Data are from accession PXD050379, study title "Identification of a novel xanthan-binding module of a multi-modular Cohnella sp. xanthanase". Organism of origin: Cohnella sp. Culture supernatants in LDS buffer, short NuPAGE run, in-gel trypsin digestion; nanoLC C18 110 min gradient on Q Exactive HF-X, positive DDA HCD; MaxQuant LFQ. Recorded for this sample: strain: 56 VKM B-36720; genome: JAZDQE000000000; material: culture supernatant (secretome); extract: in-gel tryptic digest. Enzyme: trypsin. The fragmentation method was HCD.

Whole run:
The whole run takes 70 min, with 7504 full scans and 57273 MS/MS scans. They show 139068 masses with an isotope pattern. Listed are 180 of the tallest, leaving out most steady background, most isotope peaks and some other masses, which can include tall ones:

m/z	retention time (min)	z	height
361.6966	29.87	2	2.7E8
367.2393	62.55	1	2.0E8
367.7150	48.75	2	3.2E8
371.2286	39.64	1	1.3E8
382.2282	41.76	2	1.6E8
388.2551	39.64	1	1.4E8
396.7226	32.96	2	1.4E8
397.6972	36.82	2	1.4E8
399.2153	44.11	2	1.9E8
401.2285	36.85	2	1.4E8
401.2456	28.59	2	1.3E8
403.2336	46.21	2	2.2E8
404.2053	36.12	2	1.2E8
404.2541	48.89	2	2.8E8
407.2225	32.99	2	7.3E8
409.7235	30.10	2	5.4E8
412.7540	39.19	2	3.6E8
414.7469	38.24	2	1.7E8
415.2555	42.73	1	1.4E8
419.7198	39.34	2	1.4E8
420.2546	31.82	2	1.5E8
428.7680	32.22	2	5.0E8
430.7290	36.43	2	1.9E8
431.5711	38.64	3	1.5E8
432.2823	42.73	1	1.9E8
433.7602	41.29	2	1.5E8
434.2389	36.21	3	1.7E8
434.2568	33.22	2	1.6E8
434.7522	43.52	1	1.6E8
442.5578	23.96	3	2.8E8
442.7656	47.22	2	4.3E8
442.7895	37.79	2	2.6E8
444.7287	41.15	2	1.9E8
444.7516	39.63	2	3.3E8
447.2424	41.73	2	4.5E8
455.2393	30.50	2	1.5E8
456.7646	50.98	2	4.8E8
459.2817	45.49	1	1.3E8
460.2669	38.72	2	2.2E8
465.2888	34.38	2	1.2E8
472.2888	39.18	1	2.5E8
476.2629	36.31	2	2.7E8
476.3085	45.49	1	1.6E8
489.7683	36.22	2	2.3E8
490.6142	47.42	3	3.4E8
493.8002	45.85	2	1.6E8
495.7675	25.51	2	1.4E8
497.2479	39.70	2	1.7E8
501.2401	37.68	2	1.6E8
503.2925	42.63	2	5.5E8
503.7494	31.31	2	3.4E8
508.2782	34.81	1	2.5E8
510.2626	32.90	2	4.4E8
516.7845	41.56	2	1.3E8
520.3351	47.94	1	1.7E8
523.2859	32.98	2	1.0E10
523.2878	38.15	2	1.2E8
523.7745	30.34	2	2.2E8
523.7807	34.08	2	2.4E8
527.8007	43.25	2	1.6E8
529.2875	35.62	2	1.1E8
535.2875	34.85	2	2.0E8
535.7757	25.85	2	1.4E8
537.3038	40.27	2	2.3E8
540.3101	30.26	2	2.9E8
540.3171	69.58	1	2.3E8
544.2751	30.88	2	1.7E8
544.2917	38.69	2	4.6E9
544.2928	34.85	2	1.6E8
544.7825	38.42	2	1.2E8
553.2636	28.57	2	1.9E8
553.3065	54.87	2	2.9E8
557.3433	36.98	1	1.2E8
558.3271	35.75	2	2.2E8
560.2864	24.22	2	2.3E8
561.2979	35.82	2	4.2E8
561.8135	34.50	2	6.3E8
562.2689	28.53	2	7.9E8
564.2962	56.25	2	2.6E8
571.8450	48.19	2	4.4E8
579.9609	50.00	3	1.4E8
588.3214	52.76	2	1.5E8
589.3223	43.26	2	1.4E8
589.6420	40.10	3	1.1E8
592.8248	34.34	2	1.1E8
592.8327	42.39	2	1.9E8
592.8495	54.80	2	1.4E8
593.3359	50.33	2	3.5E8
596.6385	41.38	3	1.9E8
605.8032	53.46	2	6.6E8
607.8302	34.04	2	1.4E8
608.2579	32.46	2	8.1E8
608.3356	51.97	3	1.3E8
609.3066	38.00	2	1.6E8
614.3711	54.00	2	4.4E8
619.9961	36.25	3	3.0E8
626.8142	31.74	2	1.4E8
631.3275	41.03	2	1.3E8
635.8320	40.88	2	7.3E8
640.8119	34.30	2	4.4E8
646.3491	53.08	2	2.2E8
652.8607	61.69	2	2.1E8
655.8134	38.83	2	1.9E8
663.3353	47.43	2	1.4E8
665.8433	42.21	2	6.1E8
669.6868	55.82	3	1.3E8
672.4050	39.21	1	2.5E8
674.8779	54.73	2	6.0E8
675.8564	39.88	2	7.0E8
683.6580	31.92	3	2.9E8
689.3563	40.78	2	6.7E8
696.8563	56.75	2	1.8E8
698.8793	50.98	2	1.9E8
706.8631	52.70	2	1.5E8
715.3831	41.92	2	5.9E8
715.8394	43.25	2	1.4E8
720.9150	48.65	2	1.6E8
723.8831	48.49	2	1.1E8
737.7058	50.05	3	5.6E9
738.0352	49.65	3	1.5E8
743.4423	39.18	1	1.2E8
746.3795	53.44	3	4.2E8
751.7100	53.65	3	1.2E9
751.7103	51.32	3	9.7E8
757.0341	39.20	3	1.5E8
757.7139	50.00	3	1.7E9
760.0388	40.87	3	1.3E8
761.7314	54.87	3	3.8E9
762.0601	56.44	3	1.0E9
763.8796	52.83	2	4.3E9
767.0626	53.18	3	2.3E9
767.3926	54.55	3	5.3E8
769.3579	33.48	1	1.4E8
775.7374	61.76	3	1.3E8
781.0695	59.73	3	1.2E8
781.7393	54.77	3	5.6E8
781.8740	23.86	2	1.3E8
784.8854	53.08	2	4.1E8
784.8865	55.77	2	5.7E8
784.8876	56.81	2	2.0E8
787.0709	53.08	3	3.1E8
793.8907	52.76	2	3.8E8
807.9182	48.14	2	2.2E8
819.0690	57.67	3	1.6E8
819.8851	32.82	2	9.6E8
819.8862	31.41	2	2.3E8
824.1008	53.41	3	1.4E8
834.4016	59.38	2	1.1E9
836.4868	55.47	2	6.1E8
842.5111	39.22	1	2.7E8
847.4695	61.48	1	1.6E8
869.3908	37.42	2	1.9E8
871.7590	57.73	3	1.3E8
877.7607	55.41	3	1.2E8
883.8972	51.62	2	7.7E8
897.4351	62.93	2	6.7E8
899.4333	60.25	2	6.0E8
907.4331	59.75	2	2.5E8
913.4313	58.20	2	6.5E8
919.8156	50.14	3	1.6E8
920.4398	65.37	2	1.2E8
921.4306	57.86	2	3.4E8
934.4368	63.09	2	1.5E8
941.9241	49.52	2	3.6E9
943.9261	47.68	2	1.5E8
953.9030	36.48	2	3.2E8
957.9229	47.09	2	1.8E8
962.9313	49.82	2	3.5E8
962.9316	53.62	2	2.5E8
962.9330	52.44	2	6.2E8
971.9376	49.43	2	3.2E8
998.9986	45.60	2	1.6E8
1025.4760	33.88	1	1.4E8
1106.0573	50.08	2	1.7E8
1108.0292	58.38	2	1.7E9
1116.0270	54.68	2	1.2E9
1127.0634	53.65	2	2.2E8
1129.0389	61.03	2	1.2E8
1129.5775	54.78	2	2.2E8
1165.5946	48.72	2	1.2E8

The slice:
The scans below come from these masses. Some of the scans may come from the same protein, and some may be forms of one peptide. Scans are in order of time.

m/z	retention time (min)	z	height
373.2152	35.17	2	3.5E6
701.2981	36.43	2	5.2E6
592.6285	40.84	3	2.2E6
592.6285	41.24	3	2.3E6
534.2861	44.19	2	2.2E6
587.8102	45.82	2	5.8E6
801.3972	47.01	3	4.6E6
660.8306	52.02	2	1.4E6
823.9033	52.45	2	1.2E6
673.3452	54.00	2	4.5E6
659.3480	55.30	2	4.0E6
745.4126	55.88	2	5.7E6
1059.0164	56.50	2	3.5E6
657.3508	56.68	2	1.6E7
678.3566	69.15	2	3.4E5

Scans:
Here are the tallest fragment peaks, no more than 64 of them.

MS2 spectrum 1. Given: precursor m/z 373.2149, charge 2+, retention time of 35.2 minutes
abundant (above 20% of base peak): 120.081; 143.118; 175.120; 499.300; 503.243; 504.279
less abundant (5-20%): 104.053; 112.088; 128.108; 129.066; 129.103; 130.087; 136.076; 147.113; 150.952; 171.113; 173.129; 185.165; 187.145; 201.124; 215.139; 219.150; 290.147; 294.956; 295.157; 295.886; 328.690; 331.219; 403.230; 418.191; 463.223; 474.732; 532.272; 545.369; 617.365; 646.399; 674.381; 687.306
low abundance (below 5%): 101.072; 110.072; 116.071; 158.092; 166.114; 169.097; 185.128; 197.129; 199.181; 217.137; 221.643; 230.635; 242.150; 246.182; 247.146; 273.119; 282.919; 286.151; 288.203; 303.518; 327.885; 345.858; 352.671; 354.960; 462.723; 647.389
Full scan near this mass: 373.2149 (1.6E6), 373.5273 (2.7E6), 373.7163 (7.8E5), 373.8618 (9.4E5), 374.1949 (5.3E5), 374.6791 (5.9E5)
Suggested sequence: ALGLTDR [30%]; alternatively IAGTLDR [25%]
The fragments do not clearly separate these candidates.
Interpreted peaks, assuming the first: 175.120 [y1], 290.147 [y2], 504.279 [y4], 674.381 [y6], 185.128 [b2], 242.150 [b3], 158.092 [y1-NH3], 273.119 [y2-NH3], 328.690 [y6-H2O^2+], 112.088 [R-NH3 immonium]

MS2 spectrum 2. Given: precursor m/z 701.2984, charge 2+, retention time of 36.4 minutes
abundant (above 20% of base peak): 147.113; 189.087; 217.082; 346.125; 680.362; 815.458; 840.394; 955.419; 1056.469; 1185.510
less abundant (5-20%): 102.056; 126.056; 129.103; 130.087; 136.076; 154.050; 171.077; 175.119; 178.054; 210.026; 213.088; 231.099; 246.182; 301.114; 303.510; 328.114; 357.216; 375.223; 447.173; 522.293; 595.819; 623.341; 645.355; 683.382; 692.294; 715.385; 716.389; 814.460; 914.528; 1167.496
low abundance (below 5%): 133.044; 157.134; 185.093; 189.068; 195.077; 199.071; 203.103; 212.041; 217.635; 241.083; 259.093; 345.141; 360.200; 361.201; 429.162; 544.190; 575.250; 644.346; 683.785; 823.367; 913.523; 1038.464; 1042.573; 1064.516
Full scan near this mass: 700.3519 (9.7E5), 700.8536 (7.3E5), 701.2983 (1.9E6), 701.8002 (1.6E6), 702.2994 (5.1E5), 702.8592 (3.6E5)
Suggested sequence: SEETDC(cam)GTFEVK [99%]
From: DUF1540 domain-containing protein (KB449_09035, A0ABT6TE45, Cohnella hashimotonis)
Interpreted peaks: 147.113 [y1], 246.182 [y2], 375.223 [y3], 522.293 [y4], 623.341 [y5], 680.362 [y6], 840.394 [y7], 955.419 [y8], 1056.469 [y9], 1185.510 [y10], 217.082 [b2], 346.125 [b3], 447.173 [b4], 129.103 [y1-H2O], 130.087 [y1-NH3], 357.216 [y3-H2O], 823.367 [y7-NH3], 1038.464 [y9-H2O], 1167.496 [y10-H2O], 199.071 [b2-H2O], 328.114 [b3-H2O], 429.162 [b4-H2O], 544.190 [b5-H2O], 189.087 [a2], 692.294 [precursor-H2O^2+], 203.103 [int(ET-CO)], 213.088 [int(ET-H2O)], 231.099 [int(ET)], 241.083 [int(EE-H2O)], 259.093 [int(EE)], 102.056 [E immonium], 133.044 [C(cam) immonium]

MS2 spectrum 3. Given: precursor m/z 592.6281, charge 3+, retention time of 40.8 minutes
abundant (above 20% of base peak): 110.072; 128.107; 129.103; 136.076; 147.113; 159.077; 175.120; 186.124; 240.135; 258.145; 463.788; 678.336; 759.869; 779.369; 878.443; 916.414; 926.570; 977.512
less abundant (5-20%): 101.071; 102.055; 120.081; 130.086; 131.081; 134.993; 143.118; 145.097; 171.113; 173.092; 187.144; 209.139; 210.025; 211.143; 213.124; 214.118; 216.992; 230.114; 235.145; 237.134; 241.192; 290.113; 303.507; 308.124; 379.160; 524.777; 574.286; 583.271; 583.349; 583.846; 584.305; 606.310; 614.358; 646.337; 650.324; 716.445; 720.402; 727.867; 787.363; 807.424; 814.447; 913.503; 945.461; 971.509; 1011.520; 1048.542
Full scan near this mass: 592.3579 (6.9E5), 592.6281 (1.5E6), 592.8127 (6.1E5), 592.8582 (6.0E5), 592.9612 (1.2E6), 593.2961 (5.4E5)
Suggested sequence: TGVYGSYAVVEEM(ox)AKR [99%]
From: DUF1906 domain-containing protein (KB449_26385, A0ABT6TNW7, Cohnella hashimotonis)
Interpreted peaks: 175.120 [y1], 650.324 [y5], 779.369 [y6], 878.443 [y7], 977.512 [y8], 1048.542 [y9], 524.777 [y9^2+], 606.310 [y10^2+], 678.336 [y12^2+], 759.869 [y13^2+], 159.077 [b2], 258.145 [b3], 814.447 [y7-CH4SO], 646.337 [y12-CH4SO^2+], 727.867 [y13-CH4SO^2+], 240.135 [b3-H2O], 131.081 [a2], 290.113 [int(YGS-H2O)], 308.124 [int(YGS)], 379.160 [int(GSYA)], 102.055 [E immonium], 136.076 [Y immonium]

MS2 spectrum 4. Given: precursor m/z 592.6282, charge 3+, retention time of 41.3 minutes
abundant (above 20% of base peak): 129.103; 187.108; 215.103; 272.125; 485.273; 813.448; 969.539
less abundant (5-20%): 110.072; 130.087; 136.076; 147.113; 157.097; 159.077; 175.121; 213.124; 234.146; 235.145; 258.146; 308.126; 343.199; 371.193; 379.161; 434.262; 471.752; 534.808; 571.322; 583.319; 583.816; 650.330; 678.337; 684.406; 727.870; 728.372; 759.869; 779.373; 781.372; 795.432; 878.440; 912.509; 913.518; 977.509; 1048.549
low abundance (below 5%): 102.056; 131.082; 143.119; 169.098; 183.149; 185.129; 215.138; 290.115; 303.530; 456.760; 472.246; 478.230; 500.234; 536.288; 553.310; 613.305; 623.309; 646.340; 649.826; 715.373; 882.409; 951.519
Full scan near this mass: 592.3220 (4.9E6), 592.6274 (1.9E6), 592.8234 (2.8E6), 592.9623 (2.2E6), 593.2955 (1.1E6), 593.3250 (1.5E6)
Same precursor as scan 3 and at about the same time. The peaks in common include that scan's y1, y5, y6, y7, y8, y9, y12^2+ and y13^2+.
Suggested sequence: TGVYGSYAVVEEM(ox)AKR [99%]
From: DUF1906 domain-containing protein (KB449_26385, A0ABT6TNW7, Cohnella hashimotonis)
Interpreted peaks: 175.121 [y1], 650.330 [y5], 779.373 [y6], 878.440 [y7], 977.509 [y8], 1048.549 [y9], 649.826 [y11^2+], 678.337 [y12^2+], 759.869 [y13^2+], 159.077 [b2], 258.146 [b3], 478.230 [b5], 715.373 [y6-CH4SO], 913.518 [y8-CH4SO], 646.340 [y12-CH4SO^2+], 727.870 [y13-CH4SO^2+], 131.082 [a2], 290.115 [int(YGS-H2O)], 308.126 [int(YGS)], 379.161 [int(GSYA)], 102.056 [E immonium], 136.076 [Y immonium], 728.372 [y13-CH4SO^2+ M+1]

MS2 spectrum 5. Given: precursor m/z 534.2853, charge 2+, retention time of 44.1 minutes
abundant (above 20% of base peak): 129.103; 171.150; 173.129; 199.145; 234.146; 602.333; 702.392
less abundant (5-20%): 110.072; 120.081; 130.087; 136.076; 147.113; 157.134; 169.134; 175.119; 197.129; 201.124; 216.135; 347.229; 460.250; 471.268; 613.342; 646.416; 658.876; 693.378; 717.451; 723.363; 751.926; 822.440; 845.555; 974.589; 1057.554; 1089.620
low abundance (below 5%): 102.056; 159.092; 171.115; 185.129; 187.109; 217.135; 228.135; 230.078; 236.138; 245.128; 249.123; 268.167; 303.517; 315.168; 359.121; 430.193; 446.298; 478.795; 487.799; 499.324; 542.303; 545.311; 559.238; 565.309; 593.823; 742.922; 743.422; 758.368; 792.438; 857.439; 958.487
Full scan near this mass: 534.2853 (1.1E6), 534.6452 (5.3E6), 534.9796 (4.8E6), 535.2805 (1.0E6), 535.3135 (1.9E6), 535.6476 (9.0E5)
Suggested sequence: FPVYDNAIK picked at isotope +1 [75%]
From: SPFH domain-containing protein (KB449_36050, A0ABT6TU78, Cohnella hashimotonis), if the peptide is right
Interpreted peaks: 147.113 [y1], 723.363 [y6], 822.440 [y7], 460.250 [y8^2+], 245.128 [b2], 129.103 [y1-H2O], 130.087 [y1-NH3], 542.303 [y5-H2O], 217.135 [a2], 120.081 [F immonium], 136.076 [Y immonium]

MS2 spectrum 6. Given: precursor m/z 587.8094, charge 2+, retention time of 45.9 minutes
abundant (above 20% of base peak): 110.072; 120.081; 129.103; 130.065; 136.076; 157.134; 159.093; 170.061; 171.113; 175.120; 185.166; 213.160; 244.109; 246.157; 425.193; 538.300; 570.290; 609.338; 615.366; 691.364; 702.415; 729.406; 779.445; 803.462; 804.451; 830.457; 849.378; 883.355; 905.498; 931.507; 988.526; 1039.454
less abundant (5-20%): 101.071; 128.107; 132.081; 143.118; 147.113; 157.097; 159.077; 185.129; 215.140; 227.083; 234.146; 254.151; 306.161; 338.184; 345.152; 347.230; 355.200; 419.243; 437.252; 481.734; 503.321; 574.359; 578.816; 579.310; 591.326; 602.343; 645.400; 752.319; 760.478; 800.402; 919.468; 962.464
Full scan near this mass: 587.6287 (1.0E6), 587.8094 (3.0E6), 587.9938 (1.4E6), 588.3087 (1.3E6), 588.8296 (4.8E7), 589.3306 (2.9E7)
Suggested sequence: WGTTNPVIMR [99%]
From: SPFH domain-containing protein (KB449_36050, A0ABT6TU78, Cohnella hashimotonis)
Interpreted peaks: 175.120 [y1], 306.161 [y2], 419.243 [y3], 615.366 [y5], 729.406 [y6], 830.457 [y7], 931.507 [y8], 988.526 [y9], 244.109 [b2], 345.152 [b3], 159.093 [W immonium]

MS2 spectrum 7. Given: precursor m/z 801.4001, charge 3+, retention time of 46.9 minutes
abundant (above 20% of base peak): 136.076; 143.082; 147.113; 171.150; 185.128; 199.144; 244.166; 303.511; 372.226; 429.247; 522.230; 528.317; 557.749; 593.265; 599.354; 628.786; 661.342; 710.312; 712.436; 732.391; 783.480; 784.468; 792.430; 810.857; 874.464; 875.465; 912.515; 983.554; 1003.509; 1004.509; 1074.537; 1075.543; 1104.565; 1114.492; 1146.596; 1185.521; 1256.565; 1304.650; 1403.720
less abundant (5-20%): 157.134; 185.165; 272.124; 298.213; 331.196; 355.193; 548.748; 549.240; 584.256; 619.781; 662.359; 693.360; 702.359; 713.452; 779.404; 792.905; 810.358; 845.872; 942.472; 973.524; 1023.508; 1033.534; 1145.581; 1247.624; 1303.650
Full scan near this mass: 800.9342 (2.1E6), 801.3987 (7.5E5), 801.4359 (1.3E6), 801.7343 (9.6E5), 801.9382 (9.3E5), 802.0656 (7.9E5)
Suggested sequence: AASGADAGRNDGAAAYAEALAVGQPK [99%]
From: DUF1906 domain-containing protein (KB449_26385, A0ABT6TNW7, Cohnella hashimotonis)
Interpreted peaks: 147.113 [y1], 244.166 [y2], 372.226 [y3], 429.247 [y4], 528.317 [y5], 599.354 [y6], 712.436 [y7], 783.480 [y8], 912.515 [y9], 983.554 [y10], 143.082 [b2], 522.230 [b12^2+], 1114.492 [b13], 557.749 [b13^2+], 1185.521 [b14], 593.265 [b14^2+], 1256.565 [b15], 628.786 [b15^2+], 710.312 [b16^2+], 810.358 [b18^2+], 845.872 [b19^2+], 548.748 [b13-H2O^2+], 549.240 [b13-NH3^2+], 584.256 [b14-H2O^2+], 619.781 [b15-H2O^2+], 157.134 [int(AL-CO)], 185.128 [int(AL)], 272.124 [int(AEA)], 136.076 [Y immonium], 810.857 [b18^2+ M+1]

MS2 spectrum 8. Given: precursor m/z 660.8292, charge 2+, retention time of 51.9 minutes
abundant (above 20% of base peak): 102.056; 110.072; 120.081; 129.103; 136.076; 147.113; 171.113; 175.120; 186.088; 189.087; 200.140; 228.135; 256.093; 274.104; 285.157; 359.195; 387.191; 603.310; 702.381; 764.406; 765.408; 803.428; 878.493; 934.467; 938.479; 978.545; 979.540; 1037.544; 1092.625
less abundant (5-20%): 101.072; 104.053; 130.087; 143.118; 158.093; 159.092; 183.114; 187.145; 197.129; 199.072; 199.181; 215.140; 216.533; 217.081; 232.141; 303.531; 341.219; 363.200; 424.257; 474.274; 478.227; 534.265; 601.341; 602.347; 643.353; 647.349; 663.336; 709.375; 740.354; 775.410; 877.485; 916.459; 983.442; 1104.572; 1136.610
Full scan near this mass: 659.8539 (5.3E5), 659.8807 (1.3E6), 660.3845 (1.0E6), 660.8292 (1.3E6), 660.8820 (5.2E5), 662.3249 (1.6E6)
Suggested sequence: DTGLMTVEELGR [99%]
From: M3 family oligoendopeptidase (KB449_04610, A0ABT6TD37, Cohnella hashimotonis)
Interpreted peaks: 175.120 [y1], 232.141 [y2], 474.274 [y4], 603.310 [y5], 702.381 [y6], 803.428 [y7], 934.467 [y8], 1104.572 [y10], 217.081 [b2], 274.104 [b3], 387.191 [b4], 158.093 [y1-NH3], 916.459 [y8-H2O], 199.072 [b2-H2O], 256.093 [b3-H2O], 189.087 [a2], 359.195 [a4], 102.056 [E immonium], 104.053 [M immonium]

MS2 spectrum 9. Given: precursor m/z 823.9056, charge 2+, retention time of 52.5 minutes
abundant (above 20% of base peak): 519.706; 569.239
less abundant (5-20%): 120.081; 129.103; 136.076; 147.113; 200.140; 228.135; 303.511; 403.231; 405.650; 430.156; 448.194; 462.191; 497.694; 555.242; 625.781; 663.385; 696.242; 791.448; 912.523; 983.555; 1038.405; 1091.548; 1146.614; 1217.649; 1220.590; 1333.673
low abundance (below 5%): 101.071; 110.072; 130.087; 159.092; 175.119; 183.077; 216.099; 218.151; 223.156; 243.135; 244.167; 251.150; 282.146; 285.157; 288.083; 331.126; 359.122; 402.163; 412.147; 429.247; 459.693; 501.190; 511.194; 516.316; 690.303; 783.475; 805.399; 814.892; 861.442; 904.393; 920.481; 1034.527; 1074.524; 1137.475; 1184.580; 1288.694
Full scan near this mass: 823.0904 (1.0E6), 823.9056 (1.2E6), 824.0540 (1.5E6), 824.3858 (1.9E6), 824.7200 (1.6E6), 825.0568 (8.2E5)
Compared with scan 7, the neutral mass is about 755.38 Da lighter. Recurring here: scan 7's y1, y2, y4, y8, y9 and y10. Moved by the same mass: that scan's b15 to 501.190 (b6 here).
Suggested sequence: N(deam)DGAAAYAEALAVGQPK [98%]
From: DUF1906 domain-containing protein (KB449_26385, A0ABT6TNW7, Cohnella hashimotonis)
Interpreted peaks: 147.113 [y1], 244.167 [y2], 429.247 [y4], 783.475 [y8], 912.523 [y9], 983.555 [y10], 1146.614 [y11], 1217.649 [y12], 1288.694 [y13], 288.083 [b3], 359.122 [b4], 430.156 [b5], 501.190 [b6], 129.103 [y1-H2O], 130.087 [y1-NH3], 412.147 [b5-H2O], 331.126 [a4], 402.163 [a5], 101.071 [Q immonium], 136.076 [Y immonium]

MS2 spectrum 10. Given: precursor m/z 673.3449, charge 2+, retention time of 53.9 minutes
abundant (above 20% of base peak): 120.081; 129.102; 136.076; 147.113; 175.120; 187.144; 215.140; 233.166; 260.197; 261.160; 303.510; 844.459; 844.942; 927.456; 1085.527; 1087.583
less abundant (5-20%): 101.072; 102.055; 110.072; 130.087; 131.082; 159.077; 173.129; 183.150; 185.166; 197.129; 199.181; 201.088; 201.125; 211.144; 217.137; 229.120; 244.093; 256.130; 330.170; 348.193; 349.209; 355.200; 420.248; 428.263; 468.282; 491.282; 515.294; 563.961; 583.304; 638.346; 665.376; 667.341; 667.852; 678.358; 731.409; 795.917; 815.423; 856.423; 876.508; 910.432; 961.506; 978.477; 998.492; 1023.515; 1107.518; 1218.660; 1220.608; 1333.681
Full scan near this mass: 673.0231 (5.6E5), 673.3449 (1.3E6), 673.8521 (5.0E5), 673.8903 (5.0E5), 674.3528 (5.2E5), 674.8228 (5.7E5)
Suggested sequence: FLSAAW(diox)FAATTK [90%]
From: DUF1906 domain-containing protein (KB449_26385, A0ABT6TNW7, Cohnella hashimotonis)
Interpreted peaks: 147.113 [y1], 349.209 [y3], 420.248 [y4], 491.282 [y5], 638.346 [y6], 856.423 [y7], 927.456 [y8], 998.492 [y9], 1085.527 [y10], 261.160 [b2], 348.193 [b3], 129.102 [y1-H2O], 130.087 [y1-NH3], 910.432 [y8-NH3], 233.166 [a2], 120.081 [F immonium]

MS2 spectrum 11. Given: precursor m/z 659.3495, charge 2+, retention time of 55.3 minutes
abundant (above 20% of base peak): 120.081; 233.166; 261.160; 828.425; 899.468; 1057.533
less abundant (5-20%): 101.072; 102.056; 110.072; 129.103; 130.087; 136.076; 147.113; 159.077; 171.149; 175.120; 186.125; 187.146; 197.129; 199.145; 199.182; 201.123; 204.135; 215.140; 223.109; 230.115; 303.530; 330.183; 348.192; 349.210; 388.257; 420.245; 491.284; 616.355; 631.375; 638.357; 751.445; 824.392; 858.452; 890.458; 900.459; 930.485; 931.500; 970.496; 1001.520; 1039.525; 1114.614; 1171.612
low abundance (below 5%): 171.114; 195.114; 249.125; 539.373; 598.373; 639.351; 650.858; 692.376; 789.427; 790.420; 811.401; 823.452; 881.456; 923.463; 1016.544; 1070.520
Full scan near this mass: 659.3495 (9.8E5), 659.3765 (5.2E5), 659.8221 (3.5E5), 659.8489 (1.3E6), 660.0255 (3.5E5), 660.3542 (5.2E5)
Against scan 10, the neutral mass is about 27.99 Da lighter. The peaks in common include that scan's b2, b3, y1, y3, y4, y5 and y6. Shifted by that mass: that scan's y7 to 828.425, y8 to 899.468, y9 to 970.496, y10 to 1057.533.
Suggested sequence: FLSAAW(kyn)FAATTK [90%]
From: DUF1906 domain-containing protein (KB449_26385, A0ABT6TNW7, Cohnella hashimotonis)
Interpreted peaks: 147.113 [y1], 349.210 [y3], 420.245 [y4], 491.284 [y5], 638.357 [y6], 828.425 [y7], 899.468 [y8], 970.496 [y9], 1057.533 [y10], 261.160 [b2], 348.192 [b3], 1070.520 [b10], 129.103 [y1-H2O], 130.087 [y1-NH3], 811.401 [y7-NH3], 881.456 [y8-H2O], 1039.525 [y10-H2O], 330.183 [b3-H2O], 233.166 [a2], 159.077 [int(SA)], 201.123 [int(LS)], 230.115 [int(SAA)], 120.081 [F immonium]

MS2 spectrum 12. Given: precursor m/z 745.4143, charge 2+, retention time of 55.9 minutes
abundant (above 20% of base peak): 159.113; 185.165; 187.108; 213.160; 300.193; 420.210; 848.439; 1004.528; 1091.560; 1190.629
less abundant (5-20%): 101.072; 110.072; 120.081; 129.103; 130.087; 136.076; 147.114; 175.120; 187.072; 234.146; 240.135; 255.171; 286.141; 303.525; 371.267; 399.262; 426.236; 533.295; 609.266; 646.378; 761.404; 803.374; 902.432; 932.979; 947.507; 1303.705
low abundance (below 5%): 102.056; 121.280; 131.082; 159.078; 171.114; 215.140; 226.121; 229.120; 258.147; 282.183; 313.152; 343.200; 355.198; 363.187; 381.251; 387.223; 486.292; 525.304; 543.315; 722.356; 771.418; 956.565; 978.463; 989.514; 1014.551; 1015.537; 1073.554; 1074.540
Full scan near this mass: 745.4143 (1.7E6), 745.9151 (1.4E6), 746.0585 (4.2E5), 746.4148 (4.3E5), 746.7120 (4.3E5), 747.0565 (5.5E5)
Suggested sequence: SVIVSGVSDLLGESK [99%]
From: SPFH domain-containing protein (KB449_36050, A0ABT6TU78, Cohnella hashimotonis)
Interpreted peaks: 147.114 [y1], 234.146 [y2], 363.187 [y3], 420.210 [y4], 533.295 [y5], 646.378 [y6], 761.404 [y7], 848.439 [y8], 947.507 [y9], 1004.528 [y10], 1091.560 [y11], 1190.629 [y12], 1303.705 [y13], 187.108 [b2], 300.193 [b3], 399.262 [b4], 486.292 [b5], 543.315 [b6], 129.103 [y1-H2O], 130.087 [y1-NH3], 1073.554 [y11-H2O], 1074.540 [y11-NH3], 282.183 [b3-H2O], 381.251 [b4-H2O], 525.304 [b6-H2O], 159.113 [a2], 371.267 [a4], 159.078 [int(GE-CO)], 171.114 [int(LG)], 185.165 [int(VI-CO)], 187.072 [int(GE)], 213.160 [int(VI)], 229.120 [int(DL)], 343.200 [int(VSGV)], 102.056 [E immonium]

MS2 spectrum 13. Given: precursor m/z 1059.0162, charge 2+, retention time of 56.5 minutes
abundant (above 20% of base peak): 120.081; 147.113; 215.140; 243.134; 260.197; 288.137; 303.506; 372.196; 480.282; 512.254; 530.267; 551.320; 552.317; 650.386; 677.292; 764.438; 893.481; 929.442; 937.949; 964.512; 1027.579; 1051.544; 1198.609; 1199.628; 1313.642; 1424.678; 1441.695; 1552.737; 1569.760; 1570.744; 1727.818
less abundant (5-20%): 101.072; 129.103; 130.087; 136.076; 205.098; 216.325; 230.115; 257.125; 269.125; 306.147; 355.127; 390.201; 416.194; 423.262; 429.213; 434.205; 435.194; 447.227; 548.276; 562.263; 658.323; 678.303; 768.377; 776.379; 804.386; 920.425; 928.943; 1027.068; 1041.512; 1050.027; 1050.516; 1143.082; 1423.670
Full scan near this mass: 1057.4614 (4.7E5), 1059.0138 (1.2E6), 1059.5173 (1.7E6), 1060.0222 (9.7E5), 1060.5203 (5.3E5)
Suggested sequence: EIFGTQQDFSAENVAGYLK [99%]
From: SPFH domain-containing protein (KB449_36050, A0ABT6TU78, Cohnella hashimotonis)
Interpreted peaks: 147.113 [y1], 260.197 [y2], 423.262 [y3], 480.282 [y4], 551.320 [y5], 650.386 [y6], 764.438 [y7], 893.481 [y8], 964.512 [y9], 1051.544 [y10], 1198.609 [y11], 1313.642 [y12], 1441.695 [y13], 1569.760 [y14], 1727.818 [y16], 937.949 [y17^2+], 243.134 [b2], 390.201 [b3], 447.227 [b4], 548.276 [b5], 804.386 [b7], 129.103 [y1-H2O], 130.087 [y1-NH3], 1423.670 [y13-H2O], 1424.678 [y13-NH3], 1552.737 [y14-NH3], 776.379 [y14-H2O^2+], 928.943 [y17-H2O^2+], 929.442 [y17-NH3^2+], 372.196 [b3-H2O], 429.213 [b4-H2O], 530.267 [b5-H2O], 658.323 [b6-H2O], 215.140 [a2], 1050.027 [precursor-H2O^2+], 1050.516 [precursor-NH3^2+], 205.098 [int(FG)], 230.115 [int(TQ)], 257.125 [int(QQ)], 288.137 [int(FGT-H2O)], 306.147 [int(FGT)], 434.205 [int(FGTQ)], 101.072 [Q immonium], 120.081 [F immonium], 136.076 [Y immonium]

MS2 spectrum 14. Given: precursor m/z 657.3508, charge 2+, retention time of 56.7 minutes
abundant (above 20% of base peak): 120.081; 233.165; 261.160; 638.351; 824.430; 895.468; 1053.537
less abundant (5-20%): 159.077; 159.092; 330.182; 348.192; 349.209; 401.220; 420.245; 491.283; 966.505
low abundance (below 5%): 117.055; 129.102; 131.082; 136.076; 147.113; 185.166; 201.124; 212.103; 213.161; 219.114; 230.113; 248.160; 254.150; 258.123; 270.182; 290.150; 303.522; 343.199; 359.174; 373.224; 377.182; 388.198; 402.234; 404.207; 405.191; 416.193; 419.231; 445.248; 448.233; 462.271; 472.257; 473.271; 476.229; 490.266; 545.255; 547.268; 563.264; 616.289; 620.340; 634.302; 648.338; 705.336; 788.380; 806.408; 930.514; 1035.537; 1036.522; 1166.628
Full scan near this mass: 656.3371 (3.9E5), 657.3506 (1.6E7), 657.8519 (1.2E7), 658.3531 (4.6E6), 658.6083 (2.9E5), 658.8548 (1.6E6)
Compared with scan 11, this peptide measures about 4.00 Da lighter. Recurring here: scan 11's b2, b3, y1, y3, y4, y5 and y6. Moved by the same mass: that scan's y7 to 824.430, y8 to 895.468, y9 to 966.505, y10 to 1053.537.
Suggested sequence: FLSAAWFAATTK [99%]
From: DUF1906 domain-containing protein (KB449_26385, A0ABT6TNW7, Cohnella hashimotonis)
Interpreted peaks: 147.113 [y1], 248.160 [y2], 349.209 [y3], 420.245 [y4], 491.283 [y5], 638.351 [y6], 824.430 [y7], 895.468 [y8], 448.233 [y8^2+], 966.505 [y9], 1053.537 [y10], 1166.628 [y11], 261.160 [b2], 348.192 [b3], 419.231 [b4], 490.266 [b5], 129.102 [y1-H2O], 402.234 [y4-H2O], 473.271 [y5-H2O], 620.340 [y6-H2O], 404.207 [y7-NH3^2+], 330.182 [b3-H2O], 401.220 [b4-H2O], 472.257 [b5-H2O], 233.165 [a2], 462.271 [a5], 648.338 [precursor-H2O^2+], 131.082 [int(SA-CO)], 159.077 [int(SA)], 201.124 [int(LS)], 212.103 [int(SAA-H2O)], 219.114 [int(FA)], 230.113 [int(SAA)], 258.123 [int(AW)], 290.150 [int(FAA)], 343.199 [int(LSAA)], 405.191 [int(AWF)], 416.193 [int(SAAW)], 476.229 [int(AAWF)], 120.081 [F immonium], 159.092 [W immonium]

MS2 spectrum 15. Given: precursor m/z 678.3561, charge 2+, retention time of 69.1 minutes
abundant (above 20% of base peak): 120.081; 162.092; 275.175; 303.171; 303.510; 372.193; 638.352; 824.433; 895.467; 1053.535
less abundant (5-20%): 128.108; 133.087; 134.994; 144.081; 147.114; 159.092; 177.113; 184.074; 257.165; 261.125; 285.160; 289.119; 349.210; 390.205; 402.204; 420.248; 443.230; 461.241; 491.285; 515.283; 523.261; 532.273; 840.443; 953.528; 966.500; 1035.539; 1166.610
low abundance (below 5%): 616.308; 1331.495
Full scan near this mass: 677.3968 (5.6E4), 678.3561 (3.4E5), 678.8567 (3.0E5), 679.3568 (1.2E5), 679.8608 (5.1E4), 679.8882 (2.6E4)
Relative to scan 14, this peptide measures about 42.01 Da heavier. Recurring here: scan 14's y4, y5, y6, y7, y8, y9, y10 and y11. Moved by the same mass: that scan's b2 to 303.171, b3 to 390.205, b4 to 461.241, b5 to 532.273.
Suggested sequence: (ac)-FLSAAWFAATTK [85%]
From: DUF1906 domain-containing protein (KB449_26385, A0ABT6TNW7, Cohnella hashimotonis)
Interpreted peaks: 147.114 [y1], 349.210 [y3], 420.248 [y4], 491.285 [y5], 638.352 [y6], 824.433 [y7], 895.467 [y8], 966.500 [y9], 1053.535 [y10], 1166.610 [y11], 303.171 [b2], 390.205 [b3], 461.241 [b4], 532.273 [b5], 1035.539 [y10-H2O], 285.160 [b2-H2O], 372.193 [b3-H2O], 443.230 [b4-H2O], 162.092 [a1], 275.175 [a2], 120.081 [F immonium], 159.092 [W immonium]

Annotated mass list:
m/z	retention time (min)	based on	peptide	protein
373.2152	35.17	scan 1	ALGLTDR (only a guess)	-
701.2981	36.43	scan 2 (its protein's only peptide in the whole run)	SEETDC(cam)GTFEVK	DUF1540 domain-containing protein (A0ABT6TE45) (rests on one peptide)
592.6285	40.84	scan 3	TGVYGSYAVVEEM(ox)AKR	DUF1906 domain-containing protein (A0ABT6TNW7)
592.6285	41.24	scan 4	TGVYGSYAVVEEM(ox)AKR	DUF1906 domain-containing protein (A0ABT6TNW7)
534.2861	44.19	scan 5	FPVYDNAIK picked at isotope +1 (uncertain)	SPFH domain-containing protein (A0ABT6TU78), if the peptide is right
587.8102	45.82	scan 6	WGTTNPVIMR	SPFH domain-containing protein (A0ABT6TU78)
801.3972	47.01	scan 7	AASGADAGRNDGAAAYAEALAVGQPK	DUF1906 domain-containing protein (A0ABT6TNW7)
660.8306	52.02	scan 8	DTGLMTVEELGR	M3 family oligoendopeptidase (A0ABT6TD37)
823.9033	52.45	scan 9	N(deam)DGAAAYAEALAVGQPK	DUF1906 domain-containing protein (A0ABT6TNW7)
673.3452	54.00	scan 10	FLSAAW(diox)FAATTK	DUF1906 domain-containing protein (A0ABT6TNW7)
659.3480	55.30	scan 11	FLSAAW(kyn)FAATTK	DUF1906 domain-containing protein (A0ABT6TNW7)
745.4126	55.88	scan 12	SVIVSGVSDLLGESK	SPFH domain-containing protein (A0ABT6TU78)
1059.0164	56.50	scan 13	EIFGTQQDFSAENVAGYLK	SPFH domain-containing protein (A0ABT6TU78)
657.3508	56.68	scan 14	FLSAAWFAATTK	DUF1906 domain-containing protein (A0ABT6TNW7)
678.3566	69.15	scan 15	(ac)-FLSAAWFAATTK	DUF1906 domain-containing protein (A0ABT6TNW7)

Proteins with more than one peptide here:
- Scans 3, 4, 7, 9, 10, 11, 14 and 15: 4 peptides of DUF1906 domain-containing protein (KB449_26385, A0ABT6TNW7, Cohnella hashimotonis). These scans cover residues 67-92, 128-143 and 220-231 of its 253 residues.
- Scans 6, 12 and 13: 3 peptides of SPFH domain-containing protein (KB449_36050, A0ABT6TU78, Cohnella hashimotonis). These scans cover residues 107-116 and 144-177 of its 364 residues. Scan 5 may belong here too.